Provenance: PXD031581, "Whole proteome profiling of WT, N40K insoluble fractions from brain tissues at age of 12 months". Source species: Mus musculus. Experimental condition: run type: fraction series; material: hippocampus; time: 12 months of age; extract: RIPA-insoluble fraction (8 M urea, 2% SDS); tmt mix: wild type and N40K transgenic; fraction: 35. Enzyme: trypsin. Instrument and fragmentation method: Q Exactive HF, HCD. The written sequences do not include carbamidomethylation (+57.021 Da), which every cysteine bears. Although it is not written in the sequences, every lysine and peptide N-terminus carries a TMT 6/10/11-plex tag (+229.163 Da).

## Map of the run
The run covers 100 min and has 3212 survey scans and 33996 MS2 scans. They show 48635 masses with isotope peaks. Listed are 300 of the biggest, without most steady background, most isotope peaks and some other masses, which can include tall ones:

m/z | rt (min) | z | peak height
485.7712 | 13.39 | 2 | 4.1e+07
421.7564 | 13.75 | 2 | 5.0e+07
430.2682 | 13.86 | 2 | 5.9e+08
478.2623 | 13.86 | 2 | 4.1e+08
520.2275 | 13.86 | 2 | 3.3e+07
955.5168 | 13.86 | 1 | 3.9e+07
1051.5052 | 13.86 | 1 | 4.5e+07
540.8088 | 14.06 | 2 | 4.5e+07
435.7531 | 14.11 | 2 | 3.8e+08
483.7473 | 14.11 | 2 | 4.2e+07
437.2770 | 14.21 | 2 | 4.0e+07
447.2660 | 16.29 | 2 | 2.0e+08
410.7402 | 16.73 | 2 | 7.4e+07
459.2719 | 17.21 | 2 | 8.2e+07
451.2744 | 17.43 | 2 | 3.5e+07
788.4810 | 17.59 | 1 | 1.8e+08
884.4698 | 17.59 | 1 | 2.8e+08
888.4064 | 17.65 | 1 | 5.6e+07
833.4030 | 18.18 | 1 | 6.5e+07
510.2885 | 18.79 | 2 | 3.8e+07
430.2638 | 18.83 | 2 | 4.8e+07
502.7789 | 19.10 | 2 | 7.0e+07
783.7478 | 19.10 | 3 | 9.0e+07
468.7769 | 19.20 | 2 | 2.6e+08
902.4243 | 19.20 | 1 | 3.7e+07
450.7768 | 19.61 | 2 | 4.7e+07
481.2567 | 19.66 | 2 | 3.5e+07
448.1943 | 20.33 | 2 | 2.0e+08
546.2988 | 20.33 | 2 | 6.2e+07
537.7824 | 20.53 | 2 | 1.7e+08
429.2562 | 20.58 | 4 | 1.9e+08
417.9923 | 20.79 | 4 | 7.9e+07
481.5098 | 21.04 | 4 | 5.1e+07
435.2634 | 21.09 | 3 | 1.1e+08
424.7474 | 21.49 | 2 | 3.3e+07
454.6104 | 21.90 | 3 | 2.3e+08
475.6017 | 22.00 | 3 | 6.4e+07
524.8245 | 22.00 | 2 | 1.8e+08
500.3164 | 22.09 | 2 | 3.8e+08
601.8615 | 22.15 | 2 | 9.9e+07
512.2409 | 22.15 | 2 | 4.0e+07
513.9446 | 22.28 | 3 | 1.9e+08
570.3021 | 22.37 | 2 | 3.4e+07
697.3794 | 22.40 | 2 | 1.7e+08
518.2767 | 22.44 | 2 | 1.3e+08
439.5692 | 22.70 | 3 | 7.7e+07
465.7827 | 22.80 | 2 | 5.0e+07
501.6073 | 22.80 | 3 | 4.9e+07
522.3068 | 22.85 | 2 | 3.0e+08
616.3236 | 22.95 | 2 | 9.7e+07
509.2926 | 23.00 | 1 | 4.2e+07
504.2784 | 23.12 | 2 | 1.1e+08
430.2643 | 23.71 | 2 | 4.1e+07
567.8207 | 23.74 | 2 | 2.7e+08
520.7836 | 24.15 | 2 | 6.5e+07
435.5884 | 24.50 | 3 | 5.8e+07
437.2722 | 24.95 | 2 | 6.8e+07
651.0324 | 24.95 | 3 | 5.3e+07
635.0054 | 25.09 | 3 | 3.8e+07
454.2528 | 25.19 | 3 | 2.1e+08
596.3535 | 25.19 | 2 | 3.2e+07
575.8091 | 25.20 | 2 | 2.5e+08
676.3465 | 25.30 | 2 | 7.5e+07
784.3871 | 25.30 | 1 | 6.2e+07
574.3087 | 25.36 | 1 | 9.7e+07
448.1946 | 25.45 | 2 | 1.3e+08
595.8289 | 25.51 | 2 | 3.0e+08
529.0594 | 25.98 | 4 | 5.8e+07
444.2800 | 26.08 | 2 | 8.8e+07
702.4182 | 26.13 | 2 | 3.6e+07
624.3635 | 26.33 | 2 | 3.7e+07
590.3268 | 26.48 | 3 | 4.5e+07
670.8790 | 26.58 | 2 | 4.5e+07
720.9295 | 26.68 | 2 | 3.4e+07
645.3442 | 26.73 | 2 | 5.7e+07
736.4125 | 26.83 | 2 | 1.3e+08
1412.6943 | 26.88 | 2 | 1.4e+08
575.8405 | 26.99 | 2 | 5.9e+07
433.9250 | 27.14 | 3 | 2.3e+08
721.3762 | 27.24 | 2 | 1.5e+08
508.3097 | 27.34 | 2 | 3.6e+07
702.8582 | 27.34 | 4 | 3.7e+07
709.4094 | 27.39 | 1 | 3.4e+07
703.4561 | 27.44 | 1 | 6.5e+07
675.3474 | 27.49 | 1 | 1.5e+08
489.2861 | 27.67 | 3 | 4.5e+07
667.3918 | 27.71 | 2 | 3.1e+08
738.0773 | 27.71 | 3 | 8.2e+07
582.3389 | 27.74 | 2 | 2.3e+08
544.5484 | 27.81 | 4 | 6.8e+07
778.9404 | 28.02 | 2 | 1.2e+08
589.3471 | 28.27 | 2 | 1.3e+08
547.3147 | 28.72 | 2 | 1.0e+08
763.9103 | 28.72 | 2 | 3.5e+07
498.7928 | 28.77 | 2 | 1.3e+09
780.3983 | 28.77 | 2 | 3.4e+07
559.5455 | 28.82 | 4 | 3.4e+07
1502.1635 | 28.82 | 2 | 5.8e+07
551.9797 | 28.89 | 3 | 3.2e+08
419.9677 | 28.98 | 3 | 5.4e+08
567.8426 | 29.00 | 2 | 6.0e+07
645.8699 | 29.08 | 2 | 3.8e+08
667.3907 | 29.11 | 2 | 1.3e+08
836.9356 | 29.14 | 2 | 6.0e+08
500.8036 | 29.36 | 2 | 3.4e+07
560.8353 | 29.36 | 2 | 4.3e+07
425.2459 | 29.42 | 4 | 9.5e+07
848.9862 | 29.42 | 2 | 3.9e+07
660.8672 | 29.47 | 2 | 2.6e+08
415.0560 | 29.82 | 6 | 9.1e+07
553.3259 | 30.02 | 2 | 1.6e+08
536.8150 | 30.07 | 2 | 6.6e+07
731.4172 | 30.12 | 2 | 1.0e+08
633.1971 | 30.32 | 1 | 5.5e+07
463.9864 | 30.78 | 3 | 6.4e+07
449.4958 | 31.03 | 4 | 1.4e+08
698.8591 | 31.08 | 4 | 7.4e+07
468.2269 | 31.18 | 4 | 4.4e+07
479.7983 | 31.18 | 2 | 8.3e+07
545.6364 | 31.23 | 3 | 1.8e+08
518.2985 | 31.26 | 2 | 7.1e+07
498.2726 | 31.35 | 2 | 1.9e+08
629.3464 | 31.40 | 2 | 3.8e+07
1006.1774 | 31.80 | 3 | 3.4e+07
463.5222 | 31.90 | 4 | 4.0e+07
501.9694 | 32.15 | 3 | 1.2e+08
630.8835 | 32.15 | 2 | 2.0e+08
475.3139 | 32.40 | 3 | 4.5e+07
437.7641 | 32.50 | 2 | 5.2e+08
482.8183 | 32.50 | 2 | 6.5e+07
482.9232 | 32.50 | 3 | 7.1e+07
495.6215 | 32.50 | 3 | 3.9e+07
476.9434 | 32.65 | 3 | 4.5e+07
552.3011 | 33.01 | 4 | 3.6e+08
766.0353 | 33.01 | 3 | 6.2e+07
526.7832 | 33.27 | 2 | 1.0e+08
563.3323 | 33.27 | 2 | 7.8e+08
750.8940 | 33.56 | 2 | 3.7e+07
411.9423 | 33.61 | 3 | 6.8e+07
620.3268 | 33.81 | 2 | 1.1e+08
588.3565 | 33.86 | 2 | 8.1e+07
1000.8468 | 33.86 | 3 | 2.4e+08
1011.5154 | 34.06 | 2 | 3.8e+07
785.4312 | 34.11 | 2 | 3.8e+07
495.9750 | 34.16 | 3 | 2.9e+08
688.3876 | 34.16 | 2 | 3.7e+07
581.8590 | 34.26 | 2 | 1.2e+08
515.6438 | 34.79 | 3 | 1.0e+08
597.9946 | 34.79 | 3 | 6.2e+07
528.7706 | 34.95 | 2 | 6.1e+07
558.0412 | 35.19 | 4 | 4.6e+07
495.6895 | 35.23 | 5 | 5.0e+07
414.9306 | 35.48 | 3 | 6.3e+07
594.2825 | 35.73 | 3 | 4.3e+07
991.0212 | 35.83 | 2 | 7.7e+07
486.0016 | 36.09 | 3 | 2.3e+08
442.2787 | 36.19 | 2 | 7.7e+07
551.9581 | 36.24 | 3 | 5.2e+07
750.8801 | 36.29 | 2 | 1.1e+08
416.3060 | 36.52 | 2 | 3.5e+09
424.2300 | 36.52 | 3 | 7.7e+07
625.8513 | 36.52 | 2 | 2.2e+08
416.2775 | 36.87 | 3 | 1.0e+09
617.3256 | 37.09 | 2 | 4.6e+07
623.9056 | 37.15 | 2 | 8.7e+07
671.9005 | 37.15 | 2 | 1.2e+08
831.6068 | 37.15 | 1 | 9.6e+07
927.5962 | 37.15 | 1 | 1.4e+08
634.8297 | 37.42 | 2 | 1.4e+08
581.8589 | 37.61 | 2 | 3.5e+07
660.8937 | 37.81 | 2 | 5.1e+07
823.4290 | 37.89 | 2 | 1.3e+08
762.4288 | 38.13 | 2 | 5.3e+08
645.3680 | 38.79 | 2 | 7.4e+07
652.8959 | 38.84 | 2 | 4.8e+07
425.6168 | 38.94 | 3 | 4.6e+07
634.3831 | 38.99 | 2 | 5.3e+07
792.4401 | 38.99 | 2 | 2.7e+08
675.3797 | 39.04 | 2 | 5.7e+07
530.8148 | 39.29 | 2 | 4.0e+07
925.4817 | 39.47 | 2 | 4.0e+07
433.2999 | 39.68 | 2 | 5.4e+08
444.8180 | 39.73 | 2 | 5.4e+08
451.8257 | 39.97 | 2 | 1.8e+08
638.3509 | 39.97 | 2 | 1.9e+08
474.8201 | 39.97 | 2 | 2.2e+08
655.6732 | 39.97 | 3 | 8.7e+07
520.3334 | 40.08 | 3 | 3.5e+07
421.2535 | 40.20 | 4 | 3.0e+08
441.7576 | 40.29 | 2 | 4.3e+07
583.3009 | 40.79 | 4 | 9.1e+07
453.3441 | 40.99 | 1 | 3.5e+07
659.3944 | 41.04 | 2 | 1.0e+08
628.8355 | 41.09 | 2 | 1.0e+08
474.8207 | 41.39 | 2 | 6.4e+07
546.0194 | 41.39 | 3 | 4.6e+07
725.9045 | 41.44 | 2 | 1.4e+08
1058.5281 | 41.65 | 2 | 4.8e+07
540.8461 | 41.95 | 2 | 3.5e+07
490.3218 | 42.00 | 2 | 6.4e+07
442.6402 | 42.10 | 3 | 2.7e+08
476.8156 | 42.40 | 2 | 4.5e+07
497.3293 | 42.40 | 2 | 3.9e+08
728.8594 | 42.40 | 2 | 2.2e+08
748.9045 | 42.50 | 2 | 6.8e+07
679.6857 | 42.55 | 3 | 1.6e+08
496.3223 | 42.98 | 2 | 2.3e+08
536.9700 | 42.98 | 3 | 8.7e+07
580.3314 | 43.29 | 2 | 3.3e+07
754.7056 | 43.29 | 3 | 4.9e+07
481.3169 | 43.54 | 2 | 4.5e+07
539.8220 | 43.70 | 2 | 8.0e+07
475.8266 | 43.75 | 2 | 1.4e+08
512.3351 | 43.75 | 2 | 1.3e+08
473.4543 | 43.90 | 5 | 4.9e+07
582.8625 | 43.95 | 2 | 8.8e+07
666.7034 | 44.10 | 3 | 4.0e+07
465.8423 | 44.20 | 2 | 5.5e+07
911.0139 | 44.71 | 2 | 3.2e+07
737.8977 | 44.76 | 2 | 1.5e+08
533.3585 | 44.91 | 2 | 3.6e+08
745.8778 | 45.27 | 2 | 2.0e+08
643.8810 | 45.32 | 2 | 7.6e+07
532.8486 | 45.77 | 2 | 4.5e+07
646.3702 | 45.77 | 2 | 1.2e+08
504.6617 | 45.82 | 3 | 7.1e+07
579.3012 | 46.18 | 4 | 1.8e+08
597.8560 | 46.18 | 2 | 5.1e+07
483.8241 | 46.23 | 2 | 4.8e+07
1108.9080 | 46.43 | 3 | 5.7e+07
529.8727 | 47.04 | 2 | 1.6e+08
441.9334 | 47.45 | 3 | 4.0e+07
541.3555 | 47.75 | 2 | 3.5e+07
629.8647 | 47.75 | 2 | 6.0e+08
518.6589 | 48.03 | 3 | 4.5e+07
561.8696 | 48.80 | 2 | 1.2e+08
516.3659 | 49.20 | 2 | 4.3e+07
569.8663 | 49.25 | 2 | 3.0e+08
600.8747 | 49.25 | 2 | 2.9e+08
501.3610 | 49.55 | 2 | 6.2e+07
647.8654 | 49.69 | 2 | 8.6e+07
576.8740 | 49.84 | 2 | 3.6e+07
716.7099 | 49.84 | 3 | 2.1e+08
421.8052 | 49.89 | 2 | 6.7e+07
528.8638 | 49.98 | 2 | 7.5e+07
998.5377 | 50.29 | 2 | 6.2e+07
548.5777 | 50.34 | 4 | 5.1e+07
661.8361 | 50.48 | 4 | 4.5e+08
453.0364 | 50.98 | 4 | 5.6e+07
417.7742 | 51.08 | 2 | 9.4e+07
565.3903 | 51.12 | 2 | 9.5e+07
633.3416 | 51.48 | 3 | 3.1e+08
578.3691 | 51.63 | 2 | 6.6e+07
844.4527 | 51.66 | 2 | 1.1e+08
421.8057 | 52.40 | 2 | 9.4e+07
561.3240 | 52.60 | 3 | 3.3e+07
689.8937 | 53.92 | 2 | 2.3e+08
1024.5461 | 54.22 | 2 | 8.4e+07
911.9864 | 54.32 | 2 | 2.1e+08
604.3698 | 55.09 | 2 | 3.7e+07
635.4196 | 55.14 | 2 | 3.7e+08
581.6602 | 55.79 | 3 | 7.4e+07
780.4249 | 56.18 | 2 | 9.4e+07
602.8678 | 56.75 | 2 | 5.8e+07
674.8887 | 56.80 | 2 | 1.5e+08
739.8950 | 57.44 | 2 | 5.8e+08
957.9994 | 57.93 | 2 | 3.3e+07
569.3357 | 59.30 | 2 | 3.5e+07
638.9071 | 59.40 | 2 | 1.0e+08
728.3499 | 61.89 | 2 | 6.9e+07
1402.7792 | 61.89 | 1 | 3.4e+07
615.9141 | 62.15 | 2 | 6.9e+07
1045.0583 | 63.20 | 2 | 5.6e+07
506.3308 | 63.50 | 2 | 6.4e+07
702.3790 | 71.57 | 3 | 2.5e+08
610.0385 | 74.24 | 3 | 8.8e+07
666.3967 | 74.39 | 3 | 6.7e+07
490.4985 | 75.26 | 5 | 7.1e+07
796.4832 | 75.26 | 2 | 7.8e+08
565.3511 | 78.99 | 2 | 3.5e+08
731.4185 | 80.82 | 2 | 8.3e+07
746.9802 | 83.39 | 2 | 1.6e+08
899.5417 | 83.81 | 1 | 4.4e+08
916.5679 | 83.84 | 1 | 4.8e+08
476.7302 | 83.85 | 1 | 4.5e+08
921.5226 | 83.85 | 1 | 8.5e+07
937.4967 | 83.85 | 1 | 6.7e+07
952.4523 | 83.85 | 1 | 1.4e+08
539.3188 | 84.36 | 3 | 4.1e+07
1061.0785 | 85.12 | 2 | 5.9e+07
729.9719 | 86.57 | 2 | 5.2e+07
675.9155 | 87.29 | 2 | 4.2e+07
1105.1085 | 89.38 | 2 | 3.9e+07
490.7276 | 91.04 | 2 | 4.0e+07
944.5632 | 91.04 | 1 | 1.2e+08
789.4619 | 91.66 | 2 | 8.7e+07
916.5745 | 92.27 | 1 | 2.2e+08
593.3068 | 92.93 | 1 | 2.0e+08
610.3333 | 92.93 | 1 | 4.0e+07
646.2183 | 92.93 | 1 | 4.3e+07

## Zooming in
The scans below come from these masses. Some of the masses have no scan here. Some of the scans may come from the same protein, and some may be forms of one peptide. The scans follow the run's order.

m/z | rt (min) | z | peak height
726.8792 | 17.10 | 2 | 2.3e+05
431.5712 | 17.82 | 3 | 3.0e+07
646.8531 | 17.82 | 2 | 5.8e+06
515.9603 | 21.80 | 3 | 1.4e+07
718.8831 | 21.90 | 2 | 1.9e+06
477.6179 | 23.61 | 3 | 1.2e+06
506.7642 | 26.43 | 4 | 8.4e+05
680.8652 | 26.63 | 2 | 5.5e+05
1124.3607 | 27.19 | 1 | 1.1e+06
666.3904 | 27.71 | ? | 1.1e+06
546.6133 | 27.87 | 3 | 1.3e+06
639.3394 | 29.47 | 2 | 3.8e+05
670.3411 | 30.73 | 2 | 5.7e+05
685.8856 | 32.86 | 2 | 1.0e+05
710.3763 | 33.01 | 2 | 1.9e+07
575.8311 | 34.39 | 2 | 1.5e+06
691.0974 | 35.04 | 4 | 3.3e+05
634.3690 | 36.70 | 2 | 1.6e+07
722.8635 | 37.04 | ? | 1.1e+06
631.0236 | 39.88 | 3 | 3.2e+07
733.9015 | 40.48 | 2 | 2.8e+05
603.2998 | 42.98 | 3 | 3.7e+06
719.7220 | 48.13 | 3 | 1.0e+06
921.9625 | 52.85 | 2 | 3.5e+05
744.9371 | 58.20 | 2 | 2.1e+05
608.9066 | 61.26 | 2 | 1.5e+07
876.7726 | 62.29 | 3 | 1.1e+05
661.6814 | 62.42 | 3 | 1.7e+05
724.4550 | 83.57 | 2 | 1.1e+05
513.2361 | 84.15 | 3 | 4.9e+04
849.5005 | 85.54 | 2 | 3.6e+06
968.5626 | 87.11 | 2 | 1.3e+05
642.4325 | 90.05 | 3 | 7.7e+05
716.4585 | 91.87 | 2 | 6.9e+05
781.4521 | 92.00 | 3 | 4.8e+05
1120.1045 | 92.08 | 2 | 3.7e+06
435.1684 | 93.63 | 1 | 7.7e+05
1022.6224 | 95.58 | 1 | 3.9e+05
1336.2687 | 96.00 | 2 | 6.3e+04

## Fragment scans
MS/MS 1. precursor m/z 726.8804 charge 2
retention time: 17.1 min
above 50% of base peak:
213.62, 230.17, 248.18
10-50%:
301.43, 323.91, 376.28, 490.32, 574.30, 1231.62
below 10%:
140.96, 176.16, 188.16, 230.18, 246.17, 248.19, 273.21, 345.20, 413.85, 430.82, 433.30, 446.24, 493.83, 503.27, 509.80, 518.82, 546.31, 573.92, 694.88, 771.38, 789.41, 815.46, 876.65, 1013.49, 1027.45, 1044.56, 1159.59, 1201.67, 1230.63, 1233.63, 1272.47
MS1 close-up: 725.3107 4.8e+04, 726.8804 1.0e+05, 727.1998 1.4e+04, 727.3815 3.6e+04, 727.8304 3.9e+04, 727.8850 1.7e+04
Peptide: DTGAM(+15.99)NQGGK (very likely, 90%)
Annotation: 230.17 [intact tag]; 345.20 [b1]; 376.28 [y1]; 433.30 [y2]; 446.24 [b2]; 490.32 [y3]; 503.27 [b3]; 546.31 [a4]; 574.30 [b4]; 694.88 [parent-64^2+]; 771.38 [b6-64]; 815.46 [y6-64]; 1013.49 [b9-64]; 1044.56 [y9-64]

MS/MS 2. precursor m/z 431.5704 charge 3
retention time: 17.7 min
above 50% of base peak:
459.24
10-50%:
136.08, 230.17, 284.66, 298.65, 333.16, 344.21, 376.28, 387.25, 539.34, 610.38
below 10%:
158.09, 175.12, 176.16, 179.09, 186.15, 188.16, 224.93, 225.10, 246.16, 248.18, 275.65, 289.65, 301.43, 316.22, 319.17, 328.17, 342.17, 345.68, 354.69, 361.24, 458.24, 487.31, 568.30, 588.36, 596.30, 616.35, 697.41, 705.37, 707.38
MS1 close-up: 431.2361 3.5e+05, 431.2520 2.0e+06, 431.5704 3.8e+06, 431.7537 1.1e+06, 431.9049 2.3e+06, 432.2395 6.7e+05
Peptide: NDHSAYK (near certain, 99%)
Annotation: 136.08 [imm Y]; 225.10 [internal HS]; 230.17 [intact tag]; 289.65 [b3-18^2+]; 298.65 [b3^2+]; 316.22 [a1]; 333.16 [b4-18^2+]; 342.17 [b4^2+]; 344.21 [b1]; 376.28 [y1]; 459.24 [b2]; 539.34 [y2]; 568.30 [a3]; 596.30 [b3]; 610.38 [y3]; 697.41 [y4]

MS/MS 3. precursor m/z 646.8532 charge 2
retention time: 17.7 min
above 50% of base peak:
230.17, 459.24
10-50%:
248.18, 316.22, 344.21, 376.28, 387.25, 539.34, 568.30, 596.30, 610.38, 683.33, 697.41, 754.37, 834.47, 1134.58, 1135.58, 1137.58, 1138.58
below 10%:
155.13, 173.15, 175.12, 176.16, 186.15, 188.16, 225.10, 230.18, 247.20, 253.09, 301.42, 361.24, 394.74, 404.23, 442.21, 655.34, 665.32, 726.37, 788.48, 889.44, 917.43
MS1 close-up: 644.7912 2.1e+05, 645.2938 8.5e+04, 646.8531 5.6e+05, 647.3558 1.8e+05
The same neutral mass as scan 2, at another charge and at about the same time. Shared peaks include that scan's b1, b2, b3, y1, y2, y3 and y4.
Peptide: NDHSAYK (near certain, 99%)
Annotation: 225.10 [internal HS]; 230.17 [intact tag]; 253.09 [internal DH]; 316.22 [a1]; 344.21 [b1]; 376.28 [y1]; 442.21 [b2-17]; 459.24 [b2]; 539.34 [y2]; 568.30 [a3]; 596.30 [b3]; 610.38 [y3]; 655.34 [a4]; 665.32 [b4-18]; 683.33 [b4]; 697.41 [y4]; 726.37 [a5]; 754.37 [b5]; 834.47 [y5]; 889.44 [a6]; 917.43 [b6]

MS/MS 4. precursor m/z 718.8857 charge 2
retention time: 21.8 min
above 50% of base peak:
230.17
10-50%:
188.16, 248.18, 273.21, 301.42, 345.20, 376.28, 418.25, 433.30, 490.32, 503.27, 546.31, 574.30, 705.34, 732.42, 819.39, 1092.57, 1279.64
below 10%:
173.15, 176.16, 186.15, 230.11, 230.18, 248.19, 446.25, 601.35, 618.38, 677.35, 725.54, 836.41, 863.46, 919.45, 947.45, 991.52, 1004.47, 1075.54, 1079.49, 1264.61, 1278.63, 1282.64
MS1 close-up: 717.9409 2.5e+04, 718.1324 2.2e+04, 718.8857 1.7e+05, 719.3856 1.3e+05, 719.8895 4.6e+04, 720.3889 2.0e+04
Relative to scan 1, this peptide measures about 15.99 Da lighter. Recurring here: scan 1's b1, b2, b3, b4, y1, y2 and y3.
Peptide: DTGAMNQGGK (near certain, 99%)
Annotation: 230.11 [internal TGA]; 230.17 [intact tag]; 345.20 [b1]; 376.28 [y1]; 418.25 [a2]; 433.30 [y2]; 446.25 [b2]; 490.32 [y3]; 503.27 [b3]; 546.31 [a4]; 574.30 [b4]; 601.35 [y4-17]; 618.38 [y4]; 677.35 [a5]; 705.34 [b5]; 732.42 [y5]; 819.39 [b6]; 863.46 [y6]; 919.45 [a7]; 947.45 [b7]; 991.52 [y8]; 1004.47 [b8]; 1075.54 [y9-17]; 1092.57 [y9]

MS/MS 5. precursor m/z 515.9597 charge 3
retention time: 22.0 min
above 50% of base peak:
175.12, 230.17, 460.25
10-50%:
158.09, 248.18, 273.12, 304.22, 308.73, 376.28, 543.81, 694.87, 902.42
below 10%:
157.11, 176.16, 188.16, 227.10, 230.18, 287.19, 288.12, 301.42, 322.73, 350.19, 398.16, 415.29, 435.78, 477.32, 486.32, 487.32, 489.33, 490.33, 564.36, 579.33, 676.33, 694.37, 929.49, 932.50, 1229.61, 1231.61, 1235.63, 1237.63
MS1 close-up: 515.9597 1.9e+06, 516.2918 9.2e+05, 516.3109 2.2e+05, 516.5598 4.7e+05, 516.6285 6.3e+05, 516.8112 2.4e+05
Peptide: GKPETDAVDR (near certain, 99%)
Annotation: 157.11 [y1-18]; 158.09 [y1-17]; 175.12 [y1]; 227.10 [internal PE]; 230.17 [intact tag]; 273.12 [y2-17]; 287.19 [b1]; 288.12 [internal TDA]; 322.73 [b2^2+]; 435.78 [b4^2+]; 460.25 [y4]; 543.81 [b6^2+]; 579.33 [b7^2+]; 676.33 [y6]; 902.42 [y8]

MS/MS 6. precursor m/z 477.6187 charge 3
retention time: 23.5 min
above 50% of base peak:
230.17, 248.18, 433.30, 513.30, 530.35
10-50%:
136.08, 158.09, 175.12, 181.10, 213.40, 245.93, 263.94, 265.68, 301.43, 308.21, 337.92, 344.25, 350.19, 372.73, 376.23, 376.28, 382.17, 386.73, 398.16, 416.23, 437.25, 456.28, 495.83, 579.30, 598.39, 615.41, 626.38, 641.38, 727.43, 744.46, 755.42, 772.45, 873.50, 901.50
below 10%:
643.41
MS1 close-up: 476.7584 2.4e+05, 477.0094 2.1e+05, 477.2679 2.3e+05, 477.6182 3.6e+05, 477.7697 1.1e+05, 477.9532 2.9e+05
Peptide: RSGLEEPGK (near certain, 99%)
Annotation: 230.17 [intact tag]; 265.68 [y3^2+]; 376.28 [y1]; 386.73 [b5^2+]; 433.30 [y2]; 456.28 [b2-17]; 513.30 [b3-17]; 530.35 [y3]; 615.41 [a4]; 626.38 [b4-17]; 641.38 [y4-18]; 643.41 [b4]; 744.46 [a5]; 755.42 [b5-17]; 772.45 [b5]; 873.50 [a6]; 901.50 [b6]

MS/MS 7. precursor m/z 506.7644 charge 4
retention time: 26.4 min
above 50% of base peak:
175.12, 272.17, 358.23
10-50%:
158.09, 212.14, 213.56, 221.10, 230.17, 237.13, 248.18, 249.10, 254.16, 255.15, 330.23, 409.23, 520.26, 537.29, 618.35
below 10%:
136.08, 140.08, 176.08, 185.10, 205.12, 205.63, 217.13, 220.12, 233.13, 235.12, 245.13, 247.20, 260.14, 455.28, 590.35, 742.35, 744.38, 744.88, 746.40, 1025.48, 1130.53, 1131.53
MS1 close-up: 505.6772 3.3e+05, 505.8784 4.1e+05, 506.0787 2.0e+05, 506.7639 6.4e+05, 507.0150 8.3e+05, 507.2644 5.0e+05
Peptide: QPYQPRPFEN(+0.98)QHPR (near certain, 98%)
Annotation: 136.08 [imm Y]; 158.09 [y1-17]; 175.12 [y1]; 205.12 [y3^2+]; 217.13 [internal PF-28]; 230.17 [intact tag]; 235.12 [internal HP]; 245.13 [internal PF]; 254.16 [y2-18]; 255.15 [y2-17]; 272.17 [y2]; 330.23 [a1]; 358.23 [b1]; 409.23 [y3]; 455.28 [b2]; 520.26 [y4-17]; 537.29 [y4]; 590.35 [a3]; 618.35 [b3]; 742.35 [internal PRPFEN(+0.98)]; 744.38 [b10^2+]; 744.88 [b10^2+ isotope]; 746.40 [b4]; 1025.48 [y8]

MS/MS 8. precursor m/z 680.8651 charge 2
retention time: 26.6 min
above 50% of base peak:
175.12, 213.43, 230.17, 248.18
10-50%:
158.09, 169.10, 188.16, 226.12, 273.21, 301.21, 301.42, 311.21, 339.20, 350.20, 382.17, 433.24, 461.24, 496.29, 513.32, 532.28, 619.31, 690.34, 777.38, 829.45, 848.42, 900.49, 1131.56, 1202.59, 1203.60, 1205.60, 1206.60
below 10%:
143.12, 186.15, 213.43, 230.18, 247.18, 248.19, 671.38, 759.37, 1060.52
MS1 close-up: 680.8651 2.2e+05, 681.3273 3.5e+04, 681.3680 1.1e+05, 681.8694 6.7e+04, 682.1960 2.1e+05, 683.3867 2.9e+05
Peptide: ACASASAPAGLR (near certain, 99%)
Annotation: 158.09 [y1-17]; 169.10 [internal AP]; 175.12 [y1]; 226.12 [internal PAG]; 230.17 [intact tag]; 273.21 [a1]; 301.21 [b1]; 339.20 [internal PAGL]; 433.24 [a2]; 461.24 [b2]; 496.29 [y5-17]; 513.32 [y5]; 532.28 [b3]; 619.31 [b4]; 671.38 [y7]; 690.34 [b5]; 759.37 [b6-18]; 777.38 [b6]; 829.45 [y9]; 848.42 [b7]; 900.49 [y10]; 1060.52 [y11]

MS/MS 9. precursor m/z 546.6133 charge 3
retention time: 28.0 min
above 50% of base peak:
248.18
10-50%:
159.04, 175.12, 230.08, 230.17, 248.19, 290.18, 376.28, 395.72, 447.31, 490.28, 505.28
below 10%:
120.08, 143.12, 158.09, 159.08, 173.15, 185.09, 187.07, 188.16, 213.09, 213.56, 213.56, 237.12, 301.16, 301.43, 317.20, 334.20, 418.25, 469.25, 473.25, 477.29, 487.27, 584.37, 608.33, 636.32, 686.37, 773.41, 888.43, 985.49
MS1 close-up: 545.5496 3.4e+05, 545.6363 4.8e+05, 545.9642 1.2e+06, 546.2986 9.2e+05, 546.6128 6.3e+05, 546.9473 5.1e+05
Peptide: STSMPDSGRPAFR (near certain, 99%)
Annotation: 120.08 [imm F]; 158.09 [y1-17]; 175.12 [y1]; 230.17 [intact tag]; 301.16 [internal SGR]; 317.20 [b1]; 395.72 [y7^2+]; 418.25 [b2]; 473.25 [y4-17]; 477.29 [a3]; 487.27 [b3-18]; 490.28 [y4]; 505.28 [b3]; 608.33 [a4]; 636.32 [b4]; 686.37 [y6-17]; 773.41 [y7-17]; 888.43 [y8-17]; 985.49 [y9-17]

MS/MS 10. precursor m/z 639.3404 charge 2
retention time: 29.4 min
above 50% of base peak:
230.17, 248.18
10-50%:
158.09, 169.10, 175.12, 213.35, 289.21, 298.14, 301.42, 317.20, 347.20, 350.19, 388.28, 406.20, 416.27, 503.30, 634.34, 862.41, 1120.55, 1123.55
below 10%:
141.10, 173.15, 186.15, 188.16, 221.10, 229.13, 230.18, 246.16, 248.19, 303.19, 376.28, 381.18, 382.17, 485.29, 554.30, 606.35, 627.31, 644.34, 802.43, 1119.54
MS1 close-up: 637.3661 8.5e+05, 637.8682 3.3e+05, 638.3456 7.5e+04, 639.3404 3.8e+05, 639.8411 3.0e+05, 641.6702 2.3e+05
Peptide: SVSMPAETAR (near certain, 99%)
Annotation: 158.09 [y1-17]; 175.12 [y1]; 229.13 [y2-17]; 230.17 [intact tag]; 246.16 [y2]; 289.21 [a1]; 298.14 [internal PAE]; 317.20 [b1]; 347.20 [y3]; 388.28 [a2]; 416.27 [b2]; 485.29 [b3-18]; 503.30 [b3]; 606.35 [a4]; 627.31 [y6-17]; 634.34 [b4]; 644.34 [y6]; 802.43 [b6]; 862.41 [y8]

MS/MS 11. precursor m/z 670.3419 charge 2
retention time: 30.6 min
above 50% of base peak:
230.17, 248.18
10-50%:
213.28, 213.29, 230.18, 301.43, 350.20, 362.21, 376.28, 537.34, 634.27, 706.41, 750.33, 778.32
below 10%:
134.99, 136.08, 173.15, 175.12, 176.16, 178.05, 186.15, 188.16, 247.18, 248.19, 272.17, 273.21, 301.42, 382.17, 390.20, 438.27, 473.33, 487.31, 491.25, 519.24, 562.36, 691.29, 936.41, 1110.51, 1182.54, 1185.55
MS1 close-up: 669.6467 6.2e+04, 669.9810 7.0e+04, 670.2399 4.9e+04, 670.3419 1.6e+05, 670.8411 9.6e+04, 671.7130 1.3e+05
Peptide: CEDGSWK (near certain, 99%)
Annotation: 230.17 [intact tag]; 362.21 [a1]; 376.28 [y1]; 390.20 [b1]; 491.25 [a2]; 519.24 [b2]; 562.36 [y2]; 634.27 [b3]; 691.29 [b4]; 706.41 [y4]; 750.33 [a5]; 778.32 [b5]

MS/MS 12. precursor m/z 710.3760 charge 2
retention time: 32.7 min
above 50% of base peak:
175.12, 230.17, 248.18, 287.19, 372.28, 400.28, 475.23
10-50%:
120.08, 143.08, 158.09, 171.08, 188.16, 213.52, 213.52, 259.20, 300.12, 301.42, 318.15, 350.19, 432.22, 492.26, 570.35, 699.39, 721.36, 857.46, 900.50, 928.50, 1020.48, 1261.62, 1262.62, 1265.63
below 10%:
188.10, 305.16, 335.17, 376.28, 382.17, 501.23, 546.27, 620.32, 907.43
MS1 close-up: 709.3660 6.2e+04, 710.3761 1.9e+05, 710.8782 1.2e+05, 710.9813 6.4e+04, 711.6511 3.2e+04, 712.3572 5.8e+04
Peptide: no reliable match

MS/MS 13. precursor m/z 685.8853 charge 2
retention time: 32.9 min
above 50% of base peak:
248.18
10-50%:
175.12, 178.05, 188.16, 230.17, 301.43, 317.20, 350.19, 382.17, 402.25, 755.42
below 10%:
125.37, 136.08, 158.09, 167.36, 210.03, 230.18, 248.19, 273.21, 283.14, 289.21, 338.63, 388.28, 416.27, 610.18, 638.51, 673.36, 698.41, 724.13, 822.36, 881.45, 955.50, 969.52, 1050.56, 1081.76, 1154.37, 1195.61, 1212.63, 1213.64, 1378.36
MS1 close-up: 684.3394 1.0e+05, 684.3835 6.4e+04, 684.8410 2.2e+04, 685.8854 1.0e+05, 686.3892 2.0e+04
Peptide: SVGPGAGVDGGLR (near certain, 99%)
Annotation: 158.09 [y1-17]; 175.12 [y1]; 230.17 [intact tag]; 283.14 [internal GPGA]; 289.21 [a1]; 317.20 [b1]; 388.28 [a2]; 402.25 [y4]; 416.27 [b2]; 673.36 [y7]; 698.41 [b6]; 755.42 [b7]; 881.45 [y10-17]; 955.50 [y11]; 969.52 [b9]

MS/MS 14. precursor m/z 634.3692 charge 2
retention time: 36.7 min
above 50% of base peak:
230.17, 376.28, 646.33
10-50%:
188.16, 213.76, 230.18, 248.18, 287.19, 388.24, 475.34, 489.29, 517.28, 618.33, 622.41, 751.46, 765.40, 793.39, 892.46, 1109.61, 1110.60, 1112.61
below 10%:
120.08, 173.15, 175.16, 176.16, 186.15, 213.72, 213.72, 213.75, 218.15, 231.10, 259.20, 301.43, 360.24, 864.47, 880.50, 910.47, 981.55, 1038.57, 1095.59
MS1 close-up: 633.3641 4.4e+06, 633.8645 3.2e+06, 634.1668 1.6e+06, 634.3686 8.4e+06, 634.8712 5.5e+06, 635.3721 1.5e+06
Peptide: GTEEFVK (near certain, 99%)
Annotation: 120.08 [imm F]; 230.17 [intact tag]; 231.10 [internal TE]; 259.20 [a1]; 287.19 [b1]; 360.24 [a2]; 376.28 [y1]; 388.24 [b2]; 475.34 [y2]; 489.29 [a3]; 517.28 [b3]; 618.33 [a4]; 622.41 [y3]; 646.33 [b4]; 751.46 [y4]; 765.40 [a5]; 793.39 [b5]; 864.47 [a6]; 880.50 [y5]; 892.46 [b6]; 981.55 [y6]

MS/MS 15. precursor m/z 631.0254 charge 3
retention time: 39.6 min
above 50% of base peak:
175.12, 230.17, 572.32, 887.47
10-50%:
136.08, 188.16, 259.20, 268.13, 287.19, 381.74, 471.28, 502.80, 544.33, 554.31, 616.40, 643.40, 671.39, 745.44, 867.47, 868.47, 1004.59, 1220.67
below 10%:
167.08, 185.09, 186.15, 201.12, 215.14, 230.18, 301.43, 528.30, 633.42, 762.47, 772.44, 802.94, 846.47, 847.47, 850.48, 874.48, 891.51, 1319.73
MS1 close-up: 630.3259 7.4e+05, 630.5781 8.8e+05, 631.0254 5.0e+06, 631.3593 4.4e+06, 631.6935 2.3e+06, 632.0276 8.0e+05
Peptide: GPSTVTDLEETKR (near certain, 99%)
Annotation: 167.08 [internal PS-18]; 175.12 [y1]; 185.09 [internal PS]; 201.12 [internal TV]; 230.17 [intact tag]; 259.20 [a1]; 287.19 [b1]; 381.74 [y4^2+]; 471.28 [b3]; 502.80 [y6^2+]; 544.33 [a4]; 554.31 [b4-18]; 572.32 [b4]; 616.40 [y3-17]; 633.42 [y3]; 643.40 [a5]; 671.39 [b5]; 745.44 [y4-17]; 762.47 [y4]; 772.44 [b6]; 802.94 [y12^2+]; 874.48 [y5-17]; 887.47 [b7]; 891.51 [y5]; 1004.59 [y6]; 1220.67 [y8]; 1319.73 [y9]

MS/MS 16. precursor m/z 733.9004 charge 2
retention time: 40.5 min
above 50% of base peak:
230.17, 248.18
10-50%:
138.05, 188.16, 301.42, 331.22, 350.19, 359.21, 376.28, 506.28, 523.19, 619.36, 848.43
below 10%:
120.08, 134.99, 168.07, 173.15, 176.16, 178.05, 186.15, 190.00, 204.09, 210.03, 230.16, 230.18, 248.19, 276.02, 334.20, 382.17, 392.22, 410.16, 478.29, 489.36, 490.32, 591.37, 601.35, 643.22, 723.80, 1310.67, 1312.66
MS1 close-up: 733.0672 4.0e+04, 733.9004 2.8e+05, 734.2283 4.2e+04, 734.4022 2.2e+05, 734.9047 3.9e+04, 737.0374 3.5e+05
Peptide: EFLNDENK (near certain, 99%)
Annotation: 120.08 [imm F]; 230.17 [intact tag]; 331.22 [a1]; 359.21 [b1]; 376.28 [y1]; 478.29 [a2]; 490.32 [y2]; 506.28 [b2]; 591.37 [a3]; 601.35 [b3-18]; 619.36 [b3]; 848.43 [b5]

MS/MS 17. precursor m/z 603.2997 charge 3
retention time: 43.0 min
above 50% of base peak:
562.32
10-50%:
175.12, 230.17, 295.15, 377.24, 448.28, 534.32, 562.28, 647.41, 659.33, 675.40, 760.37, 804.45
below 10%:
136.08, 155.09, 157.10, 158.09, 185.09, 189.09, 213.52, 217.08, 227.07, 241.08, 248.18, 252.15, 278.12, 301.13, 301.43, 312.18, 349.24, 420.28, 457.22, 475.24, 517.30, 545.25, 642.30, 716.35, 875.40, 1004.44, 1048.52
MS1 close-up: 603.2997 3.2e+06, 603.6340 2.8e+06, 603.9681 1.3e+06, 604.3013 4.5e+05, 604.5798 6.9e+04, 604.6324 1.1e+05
Peptide: FANIEEDTPSYHR (near certain, 99%)
Annotation: 136.08 [imm Y]; 157.10 [internal PS-28]; 158.09 [y1-17]; 175.12 [y1]; 185.09 [internal PS]; 189.09 [internal DT-28]; 217.08 [internal DT]; 230.17 [intact tag]; 295.15 [y2-17]; 301.13 [internal YH]; 312.18 [y2]; 349.24 [a1]; 377.24 [b1]; 420.28 [a2]; 448.28 [b2]; 475.24 [y3]; 534.32 [a3]; 545.25 [y4-17]; 562.28 [y4]; 562.32 [b3]; 642.30 [y5-17]; 647.41 [a4]; 659.33 [y5]; 675.40 [b4]; 760.37 [y6]; 804.45 [b5]; 875.40 [y7]; 1004.44 [y8]; 1048.52 [b7]

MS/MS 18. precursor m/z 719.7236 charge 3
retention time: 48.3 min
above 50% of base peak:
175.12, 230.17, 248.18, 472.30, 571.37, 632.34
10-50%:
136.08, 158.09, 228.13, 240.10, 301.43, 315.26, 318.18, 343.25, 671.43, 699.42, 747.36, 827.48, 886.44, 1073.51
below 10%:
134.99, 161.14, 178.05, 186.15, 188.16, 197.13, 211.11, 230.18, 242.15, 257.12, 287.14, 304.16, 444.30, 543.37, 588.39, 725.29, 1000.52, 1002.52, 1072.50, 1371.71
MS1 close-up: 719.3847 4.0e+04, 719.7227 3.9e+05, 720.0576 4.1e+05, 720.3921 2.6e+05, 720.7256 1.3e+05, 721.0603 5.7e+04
Peptide: LEVQQLQADRDSLQER (near certain, 99%)
Annotation: 158.09 [y1-17]; 175.12 [y1]; 228.13 [internal VQ]; 230.17 [intact tag]; 242.15 [internal QL]; 257.12 [internal QQ]; 287.14 [y2-17]; 304.16 [y2]; 315.26 [a1]; 343.25 [b1]; 444.30 [a2]; 472.30 [b2]; 543.37 [a3]; 571.37 [b3]; 632.34 [y5]; 671.43 [a4]; 699.42 [b4]; 747.36 [y6]; 827.48 [b5]; 886.44 [y7-17]; 1072.50 [y9-17]

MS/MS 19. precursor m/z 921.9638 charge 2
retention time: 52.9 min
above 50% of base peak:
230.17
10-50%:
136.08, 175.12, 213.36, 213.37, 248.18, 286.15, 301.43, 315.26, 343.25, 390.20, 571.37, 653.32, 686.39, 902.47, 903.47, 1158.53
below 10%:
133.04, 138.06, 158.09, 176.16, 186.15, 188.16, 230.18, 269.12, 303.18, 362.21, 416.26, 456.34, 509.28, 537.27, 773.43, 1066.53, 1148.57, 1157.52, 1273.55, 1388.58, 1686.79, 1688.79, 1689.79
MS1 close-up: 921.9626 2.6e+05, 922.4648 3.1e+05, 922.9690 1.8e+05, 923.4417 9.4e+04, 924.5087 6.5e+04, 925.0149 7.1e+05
Peptide: LLDDSEYTCTIQR (near certain, 99%)
Annotation: 133.04 [imm C(cam)]; 136.08 [imm Y]; 158.09 [y1-17]; 175.12 [y1]; 230.17 [intact tag]; 286.15 [y2-17]; 303.18 [y2]; 315.26 [a1]; 343.25 [b1]; 416.26 [y3]; 456.34 [b2]; 571.37 [b3]; 686.39 [b4]; 773.43 [b5]; 902.47 [b6]; 903.47 [b6 isotope]; 1148.57 [b8-18]; 1157.52 [y9]; 1158.53 [y9 isotope]

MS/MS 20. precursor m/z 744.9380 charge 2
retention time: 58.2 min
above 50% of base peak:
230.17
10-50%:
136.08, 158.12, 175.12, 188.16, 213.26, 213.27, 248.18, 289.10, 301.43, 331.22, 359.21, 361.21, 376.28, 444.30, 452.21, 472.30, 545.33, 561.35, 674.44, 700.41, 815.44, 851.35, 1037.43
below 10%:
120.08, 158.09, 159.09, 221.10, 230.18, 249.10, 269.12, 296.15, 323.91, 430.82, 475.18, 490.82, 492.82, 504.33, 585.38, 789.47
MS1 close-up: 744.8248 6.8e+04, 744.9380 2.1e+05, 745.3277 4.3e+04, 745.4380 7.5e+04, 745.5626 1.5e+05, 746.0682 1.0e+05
Peptide: EIIDDLGQK (near certain, 99%)
Annotation: 230.17 [intact tag]; 331.22 [a1]; 359.21 [b1]; 376.28 [y1]; 444.30 [a2]; 472.30 [b2]; 504.33 [y2]; 561.35 [y3]; 585.38 [b3]; 674.44 [y4]; 700.41 [b4]; 789.47 [y5]; 815.44 [b5]

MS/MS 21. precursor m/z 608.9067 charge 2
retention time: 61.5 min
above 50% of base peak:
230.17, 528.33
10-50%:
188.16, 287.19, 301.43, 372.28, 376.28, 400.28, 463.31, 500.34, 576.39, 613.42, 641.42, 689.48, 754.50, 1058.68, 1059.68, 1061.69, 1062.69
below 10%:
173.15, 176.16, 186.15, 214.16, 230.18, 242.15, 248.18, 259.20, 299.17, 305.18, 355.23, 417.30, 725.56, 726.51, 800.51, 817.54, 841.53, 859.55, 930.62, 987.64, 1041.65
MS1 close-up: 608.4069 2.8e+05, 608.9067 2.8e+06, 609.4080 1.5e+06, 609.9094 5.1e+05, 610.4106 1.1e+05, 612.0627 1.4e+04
Peptide: GLQLLSK (near certain, 99%)
Annotation: 214.16 [internal LQ-28]; 230.17 [intact tag]; 242.15 [internal LQ]; 259.20 [a1]; 287.19 [b1]; 355.23 [internal LQL]; 372.28 [a2]; 376.28 [y1]; 400.28 [b2]; 463.31 [y2]; 500.34 [a3]; 528.33 [b3]; 576.39 [y3]; 613.42 [a4]; 641.42 [b4]; 689.48 [y4]; 726.51 [a5]; 754.50 [b5]; 800.51 [y5-17]; 817.54 [y5]; 841.53 [b6]; 930.62 [y6]

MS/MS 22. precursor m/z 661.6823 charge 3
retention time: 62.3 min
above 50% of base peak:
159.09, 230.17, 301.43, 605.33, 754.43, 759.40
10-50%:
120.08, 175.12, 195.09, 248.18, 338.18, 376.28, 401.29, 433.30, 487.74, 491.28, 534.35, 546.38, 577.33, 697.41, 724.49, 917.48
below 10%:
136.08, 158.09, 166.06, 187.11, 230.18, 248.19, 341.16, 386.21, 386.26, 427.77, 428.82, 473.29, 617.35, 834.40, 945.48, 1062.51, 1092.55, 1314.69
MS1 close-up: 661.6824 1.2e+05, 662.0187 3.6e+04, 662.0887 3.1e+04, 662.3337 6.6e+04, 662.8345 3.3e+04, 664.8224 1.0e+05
Peptide: FNNPGWFHGYGTK (near certain, 98%)
Annotation: 120.08 [imm F]; 136.08 [imm Y]; 159.09 [imm W]; 195.09 [internal HG]; 230.17 [intact tag]; 341.16 [internal PGW]; 376.28 [y1]; 491.28 [b2]; 534.35 [y3]; 577.33 [a3]; 605.33 [b3]; 697.41 [y4]; 754.43 [y5]; 759.40 [b5]; 917.48 [a6]; 945.48 [b6]; 1092.55 [b7]

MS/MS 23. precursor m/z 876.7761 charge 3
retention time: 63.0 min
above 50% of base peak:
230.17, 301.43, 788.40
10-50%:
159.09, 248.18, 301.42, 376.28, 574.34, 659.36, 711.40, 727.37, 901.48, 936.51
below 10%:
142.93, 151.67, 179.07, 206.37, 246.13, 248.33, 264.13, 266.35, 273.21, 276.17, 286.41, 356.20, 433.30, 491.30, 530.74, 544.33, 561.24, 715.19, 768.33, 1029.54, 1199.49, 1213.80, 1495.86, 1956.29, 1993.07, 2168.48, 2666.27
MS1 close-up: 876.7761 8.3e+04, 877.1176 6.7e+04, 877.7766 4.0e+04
Peptide: TVNDELQANIWDPQHM(+15.99)DK (very likely, 90%)
Annotation: 159.09 [imm W]; 230.17 [intact tag]; 376.28 [y1]; 491.30 [y2]; 544.33 [b3]; 574.34 [y3-64]; 659.36 [b4]; 711.40 [y4-64]; 788.40 [b5]; 901.48 [b6]; 936.51 [y6-64]; 1029.54 [b7]

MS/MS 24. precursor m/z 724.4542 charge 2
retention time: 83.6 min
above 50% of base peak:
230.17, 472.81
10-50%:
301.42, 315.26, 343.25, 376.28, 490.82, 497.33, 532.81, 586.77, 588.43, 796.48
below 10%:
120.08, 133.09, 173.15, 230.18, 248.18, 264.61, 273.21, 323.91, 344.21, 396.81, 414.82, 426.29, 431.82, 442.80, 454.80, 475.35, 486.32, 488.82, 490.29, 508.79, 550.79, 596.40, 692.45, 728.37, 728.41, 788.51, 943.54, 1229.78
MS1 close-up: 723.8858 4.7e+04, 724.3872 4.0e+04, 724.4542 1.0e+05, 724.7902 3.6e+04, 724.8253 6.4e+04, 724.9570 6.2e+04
Peptide: LM(+15.99)AVAELVK (near certain, 99%)
Annotation: 230.17 [intact tag]; 315.26 [a1]; 343.25 [b1]; 376.28 [y1]; 426.29 [b2-64]; 475.35 [y2]; 490.29 [b2]; 497.33 [b3-64]; 588.43 [y3]; 596.40 [b4-64]; 692.45 [parent-64^2+]; 788.51 [y5]; 796.48 [b6-64]

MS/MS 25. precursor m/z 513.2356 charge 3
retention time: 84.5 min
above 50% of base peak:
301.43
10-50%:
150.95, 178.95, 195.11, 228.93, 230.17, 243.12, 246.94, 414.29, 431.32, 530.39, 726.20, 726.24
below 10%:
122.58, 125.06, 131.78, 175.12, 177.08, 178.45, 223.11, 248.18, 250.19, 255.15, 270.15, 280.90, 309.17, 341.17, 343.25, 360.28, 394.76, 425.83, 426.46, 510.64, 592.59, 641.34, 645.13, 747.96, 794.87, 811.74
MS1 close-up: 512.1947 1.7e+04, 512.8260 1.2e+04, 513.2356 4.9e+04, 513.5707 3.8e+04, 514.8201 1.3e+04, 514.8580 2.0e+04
Peptide: unknown

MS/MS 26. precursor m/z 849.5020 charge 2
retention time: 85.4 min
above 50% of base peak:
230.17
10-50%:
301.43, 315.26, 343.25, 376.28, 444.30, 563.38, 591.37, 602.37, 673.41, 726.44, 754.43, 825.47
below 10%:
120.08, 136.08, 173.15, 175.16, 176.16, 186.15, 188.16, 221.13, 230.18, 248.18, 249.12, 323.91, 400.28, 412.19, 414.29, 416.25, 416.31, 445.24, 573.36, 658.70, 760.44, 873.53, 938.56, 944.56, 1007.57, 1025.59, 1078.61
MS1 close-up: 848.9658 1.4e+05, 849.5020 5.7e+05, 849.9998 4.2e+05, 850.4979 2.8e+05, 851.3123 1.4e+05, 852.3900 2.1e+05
Peptide: LTFYALSAPEK (near certain, 99%)
Annotation: 120.08 [imm F]; 136.08 [imm Y]; 221.13 [internal TF-28]; 230.17 [intact tag]; 249.12 [internal TF]; 315.26 [a1]; 343.25 [b1]; 376.28 [y1]; 412.19 [internal TFY]; 416.31 [a2]; 444.30 [b2]; 563.38 [a3]; 573.36 [b3-18]; 591.37 [b3]; 602.37 [y3]; 673.41 [y4]; 726.44 [a4]; 754.43 [b4]; 760.44 [y5]; 825.47 [b5]; 873.53 [y6]; 938.56 [b6]; 944.56 [y7]; 1007.57 [b7-18]; 1025.59 [b7]; 1078.61 [b8-18]

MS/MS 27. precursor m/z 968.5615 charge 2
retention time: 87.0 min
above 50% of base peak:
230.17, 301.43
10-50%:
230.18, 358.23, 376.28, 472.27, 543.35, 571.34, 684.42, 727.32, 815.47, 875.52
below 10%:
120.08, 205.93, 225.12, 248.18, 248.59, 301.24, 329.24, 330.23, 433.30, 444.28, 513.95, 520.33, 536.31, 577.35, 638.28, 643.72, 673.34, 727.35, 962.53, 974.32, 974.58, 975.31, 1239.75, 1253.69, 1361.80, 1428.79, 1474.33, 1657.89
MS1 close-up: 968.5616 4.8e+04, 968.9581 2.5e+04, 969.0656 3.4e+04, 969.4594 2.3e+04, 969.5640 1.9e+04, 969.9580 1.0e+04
Peptide: QNVIMFVGLQGSGK (near certain, 99%)
Annotation: 120.08 [imm F]; 230.17 [intact tag]; 330.23 [a1]; 358.23 [b1]; 376.28 [y1]; 433.30 [y2]; 444.28 [a2]; 472.27 [b2]; 520.33 [y3]; 543.35 [a3]; 571.34 [b3]; 577.35 [y4]; 684.42 [b4]; 815.47 [b5]; 875.52 [y7]; 962.53 [b6]; 974.58 [y8]

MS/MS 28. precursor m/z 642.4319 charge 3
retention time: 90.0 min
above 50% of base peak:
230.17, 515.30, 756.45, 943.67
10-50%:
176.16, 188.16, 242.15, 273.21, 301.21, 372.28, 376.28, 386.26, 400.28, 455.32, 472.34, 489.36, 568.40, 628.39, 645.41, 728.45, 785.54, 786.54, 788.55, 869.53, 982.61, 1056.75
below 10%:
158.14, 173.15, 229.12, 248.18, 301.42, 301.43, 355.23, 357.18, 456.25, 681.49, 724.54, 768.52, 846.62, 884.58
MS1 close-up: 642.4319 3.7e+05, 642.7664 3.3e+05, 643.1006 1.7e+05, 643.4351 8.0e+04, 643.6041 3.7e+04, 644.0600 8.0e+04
Peptide: AVDLQILPKIK (near certain, 99%)
Annotation: 229.12 [internal DL]; 230.17 [intact tag]; 242.15 [internal LQ]; 273.21 [a1]; 301.21 [b1]; 355.23 [internal LQI]; 357.18 [internal DLQ]; 372.28 [a2]; 376.28 [y1]; 400.28 [b2]; 455.32 [internal PK]; 456.25 [internal VDLQ]; 472.34 [y4^2+]; 489.36 [y2]; 515.30 [b3]; 568.40 [internal LPK]; 628.39 [b4]; 681.49 [internal ILPK]; 728.45 [a5]; 756.45 [b5]; 846.62 [y3]; 869.53 [b6]; 943.67 [y4]; 982.61 [b7]; 1056.75 [y5]

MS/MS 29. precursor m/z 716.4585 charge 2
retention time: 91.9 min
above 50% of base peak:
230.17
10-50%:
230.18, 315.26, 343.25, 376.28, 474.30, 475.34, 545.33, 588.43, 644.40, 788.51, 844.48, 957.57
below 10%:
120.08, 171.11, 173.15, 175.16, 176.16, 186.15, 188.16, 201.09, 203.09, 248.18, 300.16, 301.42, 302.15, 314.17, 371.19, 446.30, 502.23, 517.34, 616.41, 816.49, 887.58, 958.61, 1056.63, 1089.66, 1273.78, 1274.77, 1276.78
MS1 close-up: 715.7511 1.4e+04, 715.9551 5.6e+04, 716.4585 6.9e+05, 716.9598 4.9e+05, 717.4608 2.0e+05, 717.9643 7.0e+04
Compared with scan 24, this peptide measures about 15.99 Da lighter. Shared peaks include scan 24's b1, y1, y2, y3 and y5. Shifted by that mass: that scan's b2 to 474.30.
Peptide: LMAVAELVK (near certain, 99%)
Annotation: 171.11 [internal AV]; 201.09 [internal AE]; 203.09 [internal MA]; 230.17 [intact tag]; 300.16 [internal VAE]; 302.15 [internal MAV]; 314.17 [internal AEL]; 315.26 [a1]; 343.25 [b1]; 371.19 [internal AVAE]; 376.28 [y1]; 446.30 [a2]; 474.30 [b2]; 475.34 [y2]; 517.34 [a3]; 545.33 [b3]; 588.43 [y3]; 616.41 [a4]; 644.40 [b4]; 788.51 [y5]; 816.49 [a6]; 844.48 [b6]; 887.58 [y6]; 957.57 [b7]; 958.61 [y7]; 1056.63 [b8]; 1089.66 [y8]

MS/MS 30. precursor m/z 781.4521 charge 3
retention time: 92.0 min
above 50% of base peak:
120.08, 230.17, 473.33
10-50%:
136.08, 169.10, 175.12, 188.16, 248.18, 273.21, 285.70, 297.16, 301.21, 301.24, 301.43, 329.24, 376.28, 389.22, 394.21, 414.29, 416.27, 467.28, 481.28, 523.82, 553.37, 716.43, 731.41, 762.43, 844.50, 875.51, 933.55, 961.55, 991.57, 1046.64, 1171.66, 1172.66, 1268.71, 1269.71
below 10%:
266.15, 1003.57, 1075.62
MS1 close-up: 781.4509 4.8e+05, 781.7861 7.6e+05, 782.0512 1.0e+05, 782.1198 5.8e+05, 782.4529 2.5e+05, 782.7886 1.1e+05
Peptide: AIRYPMIPPAQLFQLQAR (near certain, 99%)
Annotation: 120.08 [imm F]; 136.08 [imm Y]; 175.12 [y1]; 230.17 [intact tag]; 266.15 [internal PPA]; 273.21 [a1]; 285.70 [b3^2+]; 297.16 [internal PAQ]; 301.21 [b1]; 389.22 [internal QLF]; 394.21 [internal PPAQ]; 414.29 [b2]; 481.28 [b6^2+]; 553.37 [b3-17]; 716.43 [b4-17]; 762.43 [y6]; 875.51 [y7]; 933.55 [a6]; 961.55 [b6]; 1003.57 [y8]; 1075.62 [b17-18^2+]; 1171.66 [y10]; 1172.66 [y10 isotope]; 1268.71 [y11]; 1269.71 [y11 isotope]

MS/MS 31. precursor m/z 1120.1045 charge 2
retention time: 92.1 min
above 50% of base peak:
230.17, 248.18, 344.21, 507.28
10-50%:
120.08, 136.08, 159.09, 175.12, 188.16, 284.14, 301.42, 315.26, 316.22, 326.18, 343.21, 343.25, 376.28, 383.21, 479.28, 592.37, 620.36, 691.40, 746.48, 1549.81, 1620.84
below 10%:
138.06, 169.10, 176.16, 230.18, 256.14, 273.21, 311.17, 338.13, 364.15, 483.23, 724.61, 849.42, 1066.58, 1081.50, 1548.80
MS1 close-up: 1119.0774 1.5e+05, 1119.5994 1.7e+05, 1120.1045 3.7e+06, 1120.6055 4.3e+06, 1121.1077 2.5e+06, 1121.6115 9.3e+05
Peptide: NYLAPAWGAPWVINNPAR (very likely, 90%)
Annotation: 136.08 [imm Y]; 159.09 [imm W]; 169.10 [internal AP]; 175.12 [y1]; 230.17 [intact tag]; 256.14 [internal PW-28]; 284.14 [internal PW]; 316.22 [a1]; 326.18 [y3-17]; 343.21 [y3]; 344.21 [b1]; 383.21 [internal PWV]; 479.28 [a2]; 483.23 [internal PAWGA]; 507.28 [b2]; 592.37 [a3]; 620.36 [b3]; 691.40 [b4]; 1066.58 [y9]; 1548.80 [y14]

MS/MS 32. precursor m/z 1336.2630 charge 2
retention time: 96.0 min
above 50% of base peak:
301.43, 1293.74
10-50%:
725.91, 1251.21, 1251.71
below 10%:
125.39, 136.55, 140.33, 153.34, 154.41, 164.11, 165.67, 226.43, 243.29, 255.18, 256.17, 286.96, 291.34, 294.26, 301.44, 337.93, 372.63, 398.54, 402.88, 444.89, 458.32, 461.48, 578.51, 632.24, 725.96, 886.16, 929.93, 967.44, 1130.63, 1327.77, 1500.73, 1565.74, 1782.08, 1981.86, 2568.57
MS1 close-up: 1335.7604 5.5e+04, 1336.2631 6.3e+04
Peptide: no peptide assigned

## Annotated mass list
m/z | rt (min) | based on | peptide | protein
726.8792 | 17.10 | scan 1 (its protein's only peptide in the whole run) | DTGAM(+15.99)NQGGK | Mycbp2 (rests on one peptide)
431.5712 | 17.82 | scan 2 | NDHSAYK | Cyfip2 (or a close relative)
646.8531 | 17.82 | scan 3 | NDHSAYK | Cyfip2 (or a close relative)
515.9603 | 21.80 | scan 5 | GKPETDAVDR | Tjp1
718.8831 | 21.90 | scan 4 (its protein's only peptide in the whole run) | DTGAMNQGGK | Mycbp2 (rests on one peptide)
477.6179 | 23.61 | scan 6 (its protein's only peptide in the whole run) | RSGLEEPGK | Ppfia3 (rests on one peptide)
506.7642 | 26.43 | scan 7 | QPYQPRPFEN(+0.98)QHPR | Tjp1
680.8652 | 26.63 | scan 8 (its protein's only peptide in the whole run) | ACASASAPAGLR | RIKEN cDNA 5031439G07 gene (B1APX2) (rests on one peptide)
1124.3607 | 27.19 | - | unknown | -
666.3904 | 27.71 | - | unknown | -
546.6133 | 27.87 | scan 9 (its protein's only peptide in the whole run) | STSMPDSGRPAFR | Cdk16 (rests on one peptide)
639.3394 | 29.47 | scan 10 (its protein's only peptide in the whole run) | SVSMPAETAR | Rhbdf1 (rests on one peptide)
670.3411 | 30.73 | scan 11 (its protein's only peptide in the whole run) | CEDGSWK | Them4 (rests on one peptide)
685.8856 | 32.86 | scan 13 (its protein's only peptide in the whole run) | SVGPGAGVDGGLR | Znf316 (rests on one peptide)
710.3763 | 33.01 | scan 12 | unknown | -
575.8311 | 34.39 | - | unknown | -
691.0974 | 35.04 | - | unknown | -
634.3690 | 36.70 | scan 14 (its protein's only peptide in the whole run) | GTEEFVK | Scn1b (rests on one peptide)
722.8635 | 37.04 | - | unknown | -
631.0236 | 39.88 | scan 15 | GPSTVTDLEETKR | Ap2a2
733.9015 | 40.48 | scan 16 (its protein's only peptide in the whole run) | EFLNDENK | Fmnl3 (rests on one peptide)
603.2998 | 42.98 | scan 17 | FANIEEDTPSYHR | Efr3b (or a close relative)
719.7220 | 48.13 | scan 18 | LEVQQLQADRDSLQER | Nes
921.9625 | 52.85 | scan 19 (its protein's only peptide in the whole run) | LLDDSEYTCTIQR | Frmd5 (rests on one peptide)
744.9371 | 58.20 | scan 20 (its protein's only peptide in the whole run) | EIIDDLGQK | Alkbh8 (rests on one peptide)
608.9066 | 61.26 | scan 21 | GLQLLSK | Cyfip2
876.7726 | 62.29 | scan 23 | TVNDELQANIWDPQHM(+15.99)DK | Efr3b
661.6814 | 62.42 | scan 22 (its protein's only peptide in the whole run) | FNNPGWFHGYGTK | Pierce1 (rests on one peptide)
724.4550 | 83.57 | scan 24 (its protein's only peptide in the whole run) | LM(+15.99)AVAELVK | Cwf19l1 (rests on one peptide)
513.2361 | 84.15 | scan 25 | unknown | -
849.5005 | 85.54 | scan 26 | LTFYALSAPEK | Efr3b
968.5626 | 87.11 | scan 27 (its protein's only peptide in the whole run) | QNVIMFVGLQGSGK | Srp54 (rests on one peptide)
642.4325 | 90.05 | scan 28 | AVDLQILPKIK | Rpl6
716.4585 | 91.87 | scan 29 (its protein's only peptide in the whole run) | LMAVAELVK | Cwf19l1 (rests on one peptide)
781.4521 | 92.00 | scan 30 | AIRYPMIPPAQLFQLQAR | Btbd17
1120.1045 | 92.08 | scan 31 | NYLAPAWGAPWVINNPAR | Btbd17
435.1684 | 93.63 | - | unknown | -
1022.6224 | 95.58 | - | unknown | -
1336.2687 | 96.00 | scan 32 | unknown | -

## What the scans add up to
- Scans 2, 3 and 21: 2 peptides of Cytoplasmic FMR1-interacting protein 2 (Cyfip2, Q5SQX6). These scans cover residues 183-189 and 396-402 of its 1253 residues. 1 of the peptides could also come from a close relative.
- Scans 5 and 7: 2 peptides of Tight junction protein 1 (Tjp1, P39447). These scans cover residues 1098-1111 and 1401-1410 of its 1745 residues.
- Scans 17, 23 and 26: 3 peptides of Protein EFR3 homolog B (Efr3b, Q6ZQ18). These scans cover residues 39-49, 125-137 and 178-195 of its 817 residues. 1 of the peptides could also come from a close relative.
- Scans 30 and 31: 2 peptides of BTB/POZ domain-containing protein 17 (Btbd17, Q9DB72). These scans cover residues 254-271 and 315-332 of its 478 residues.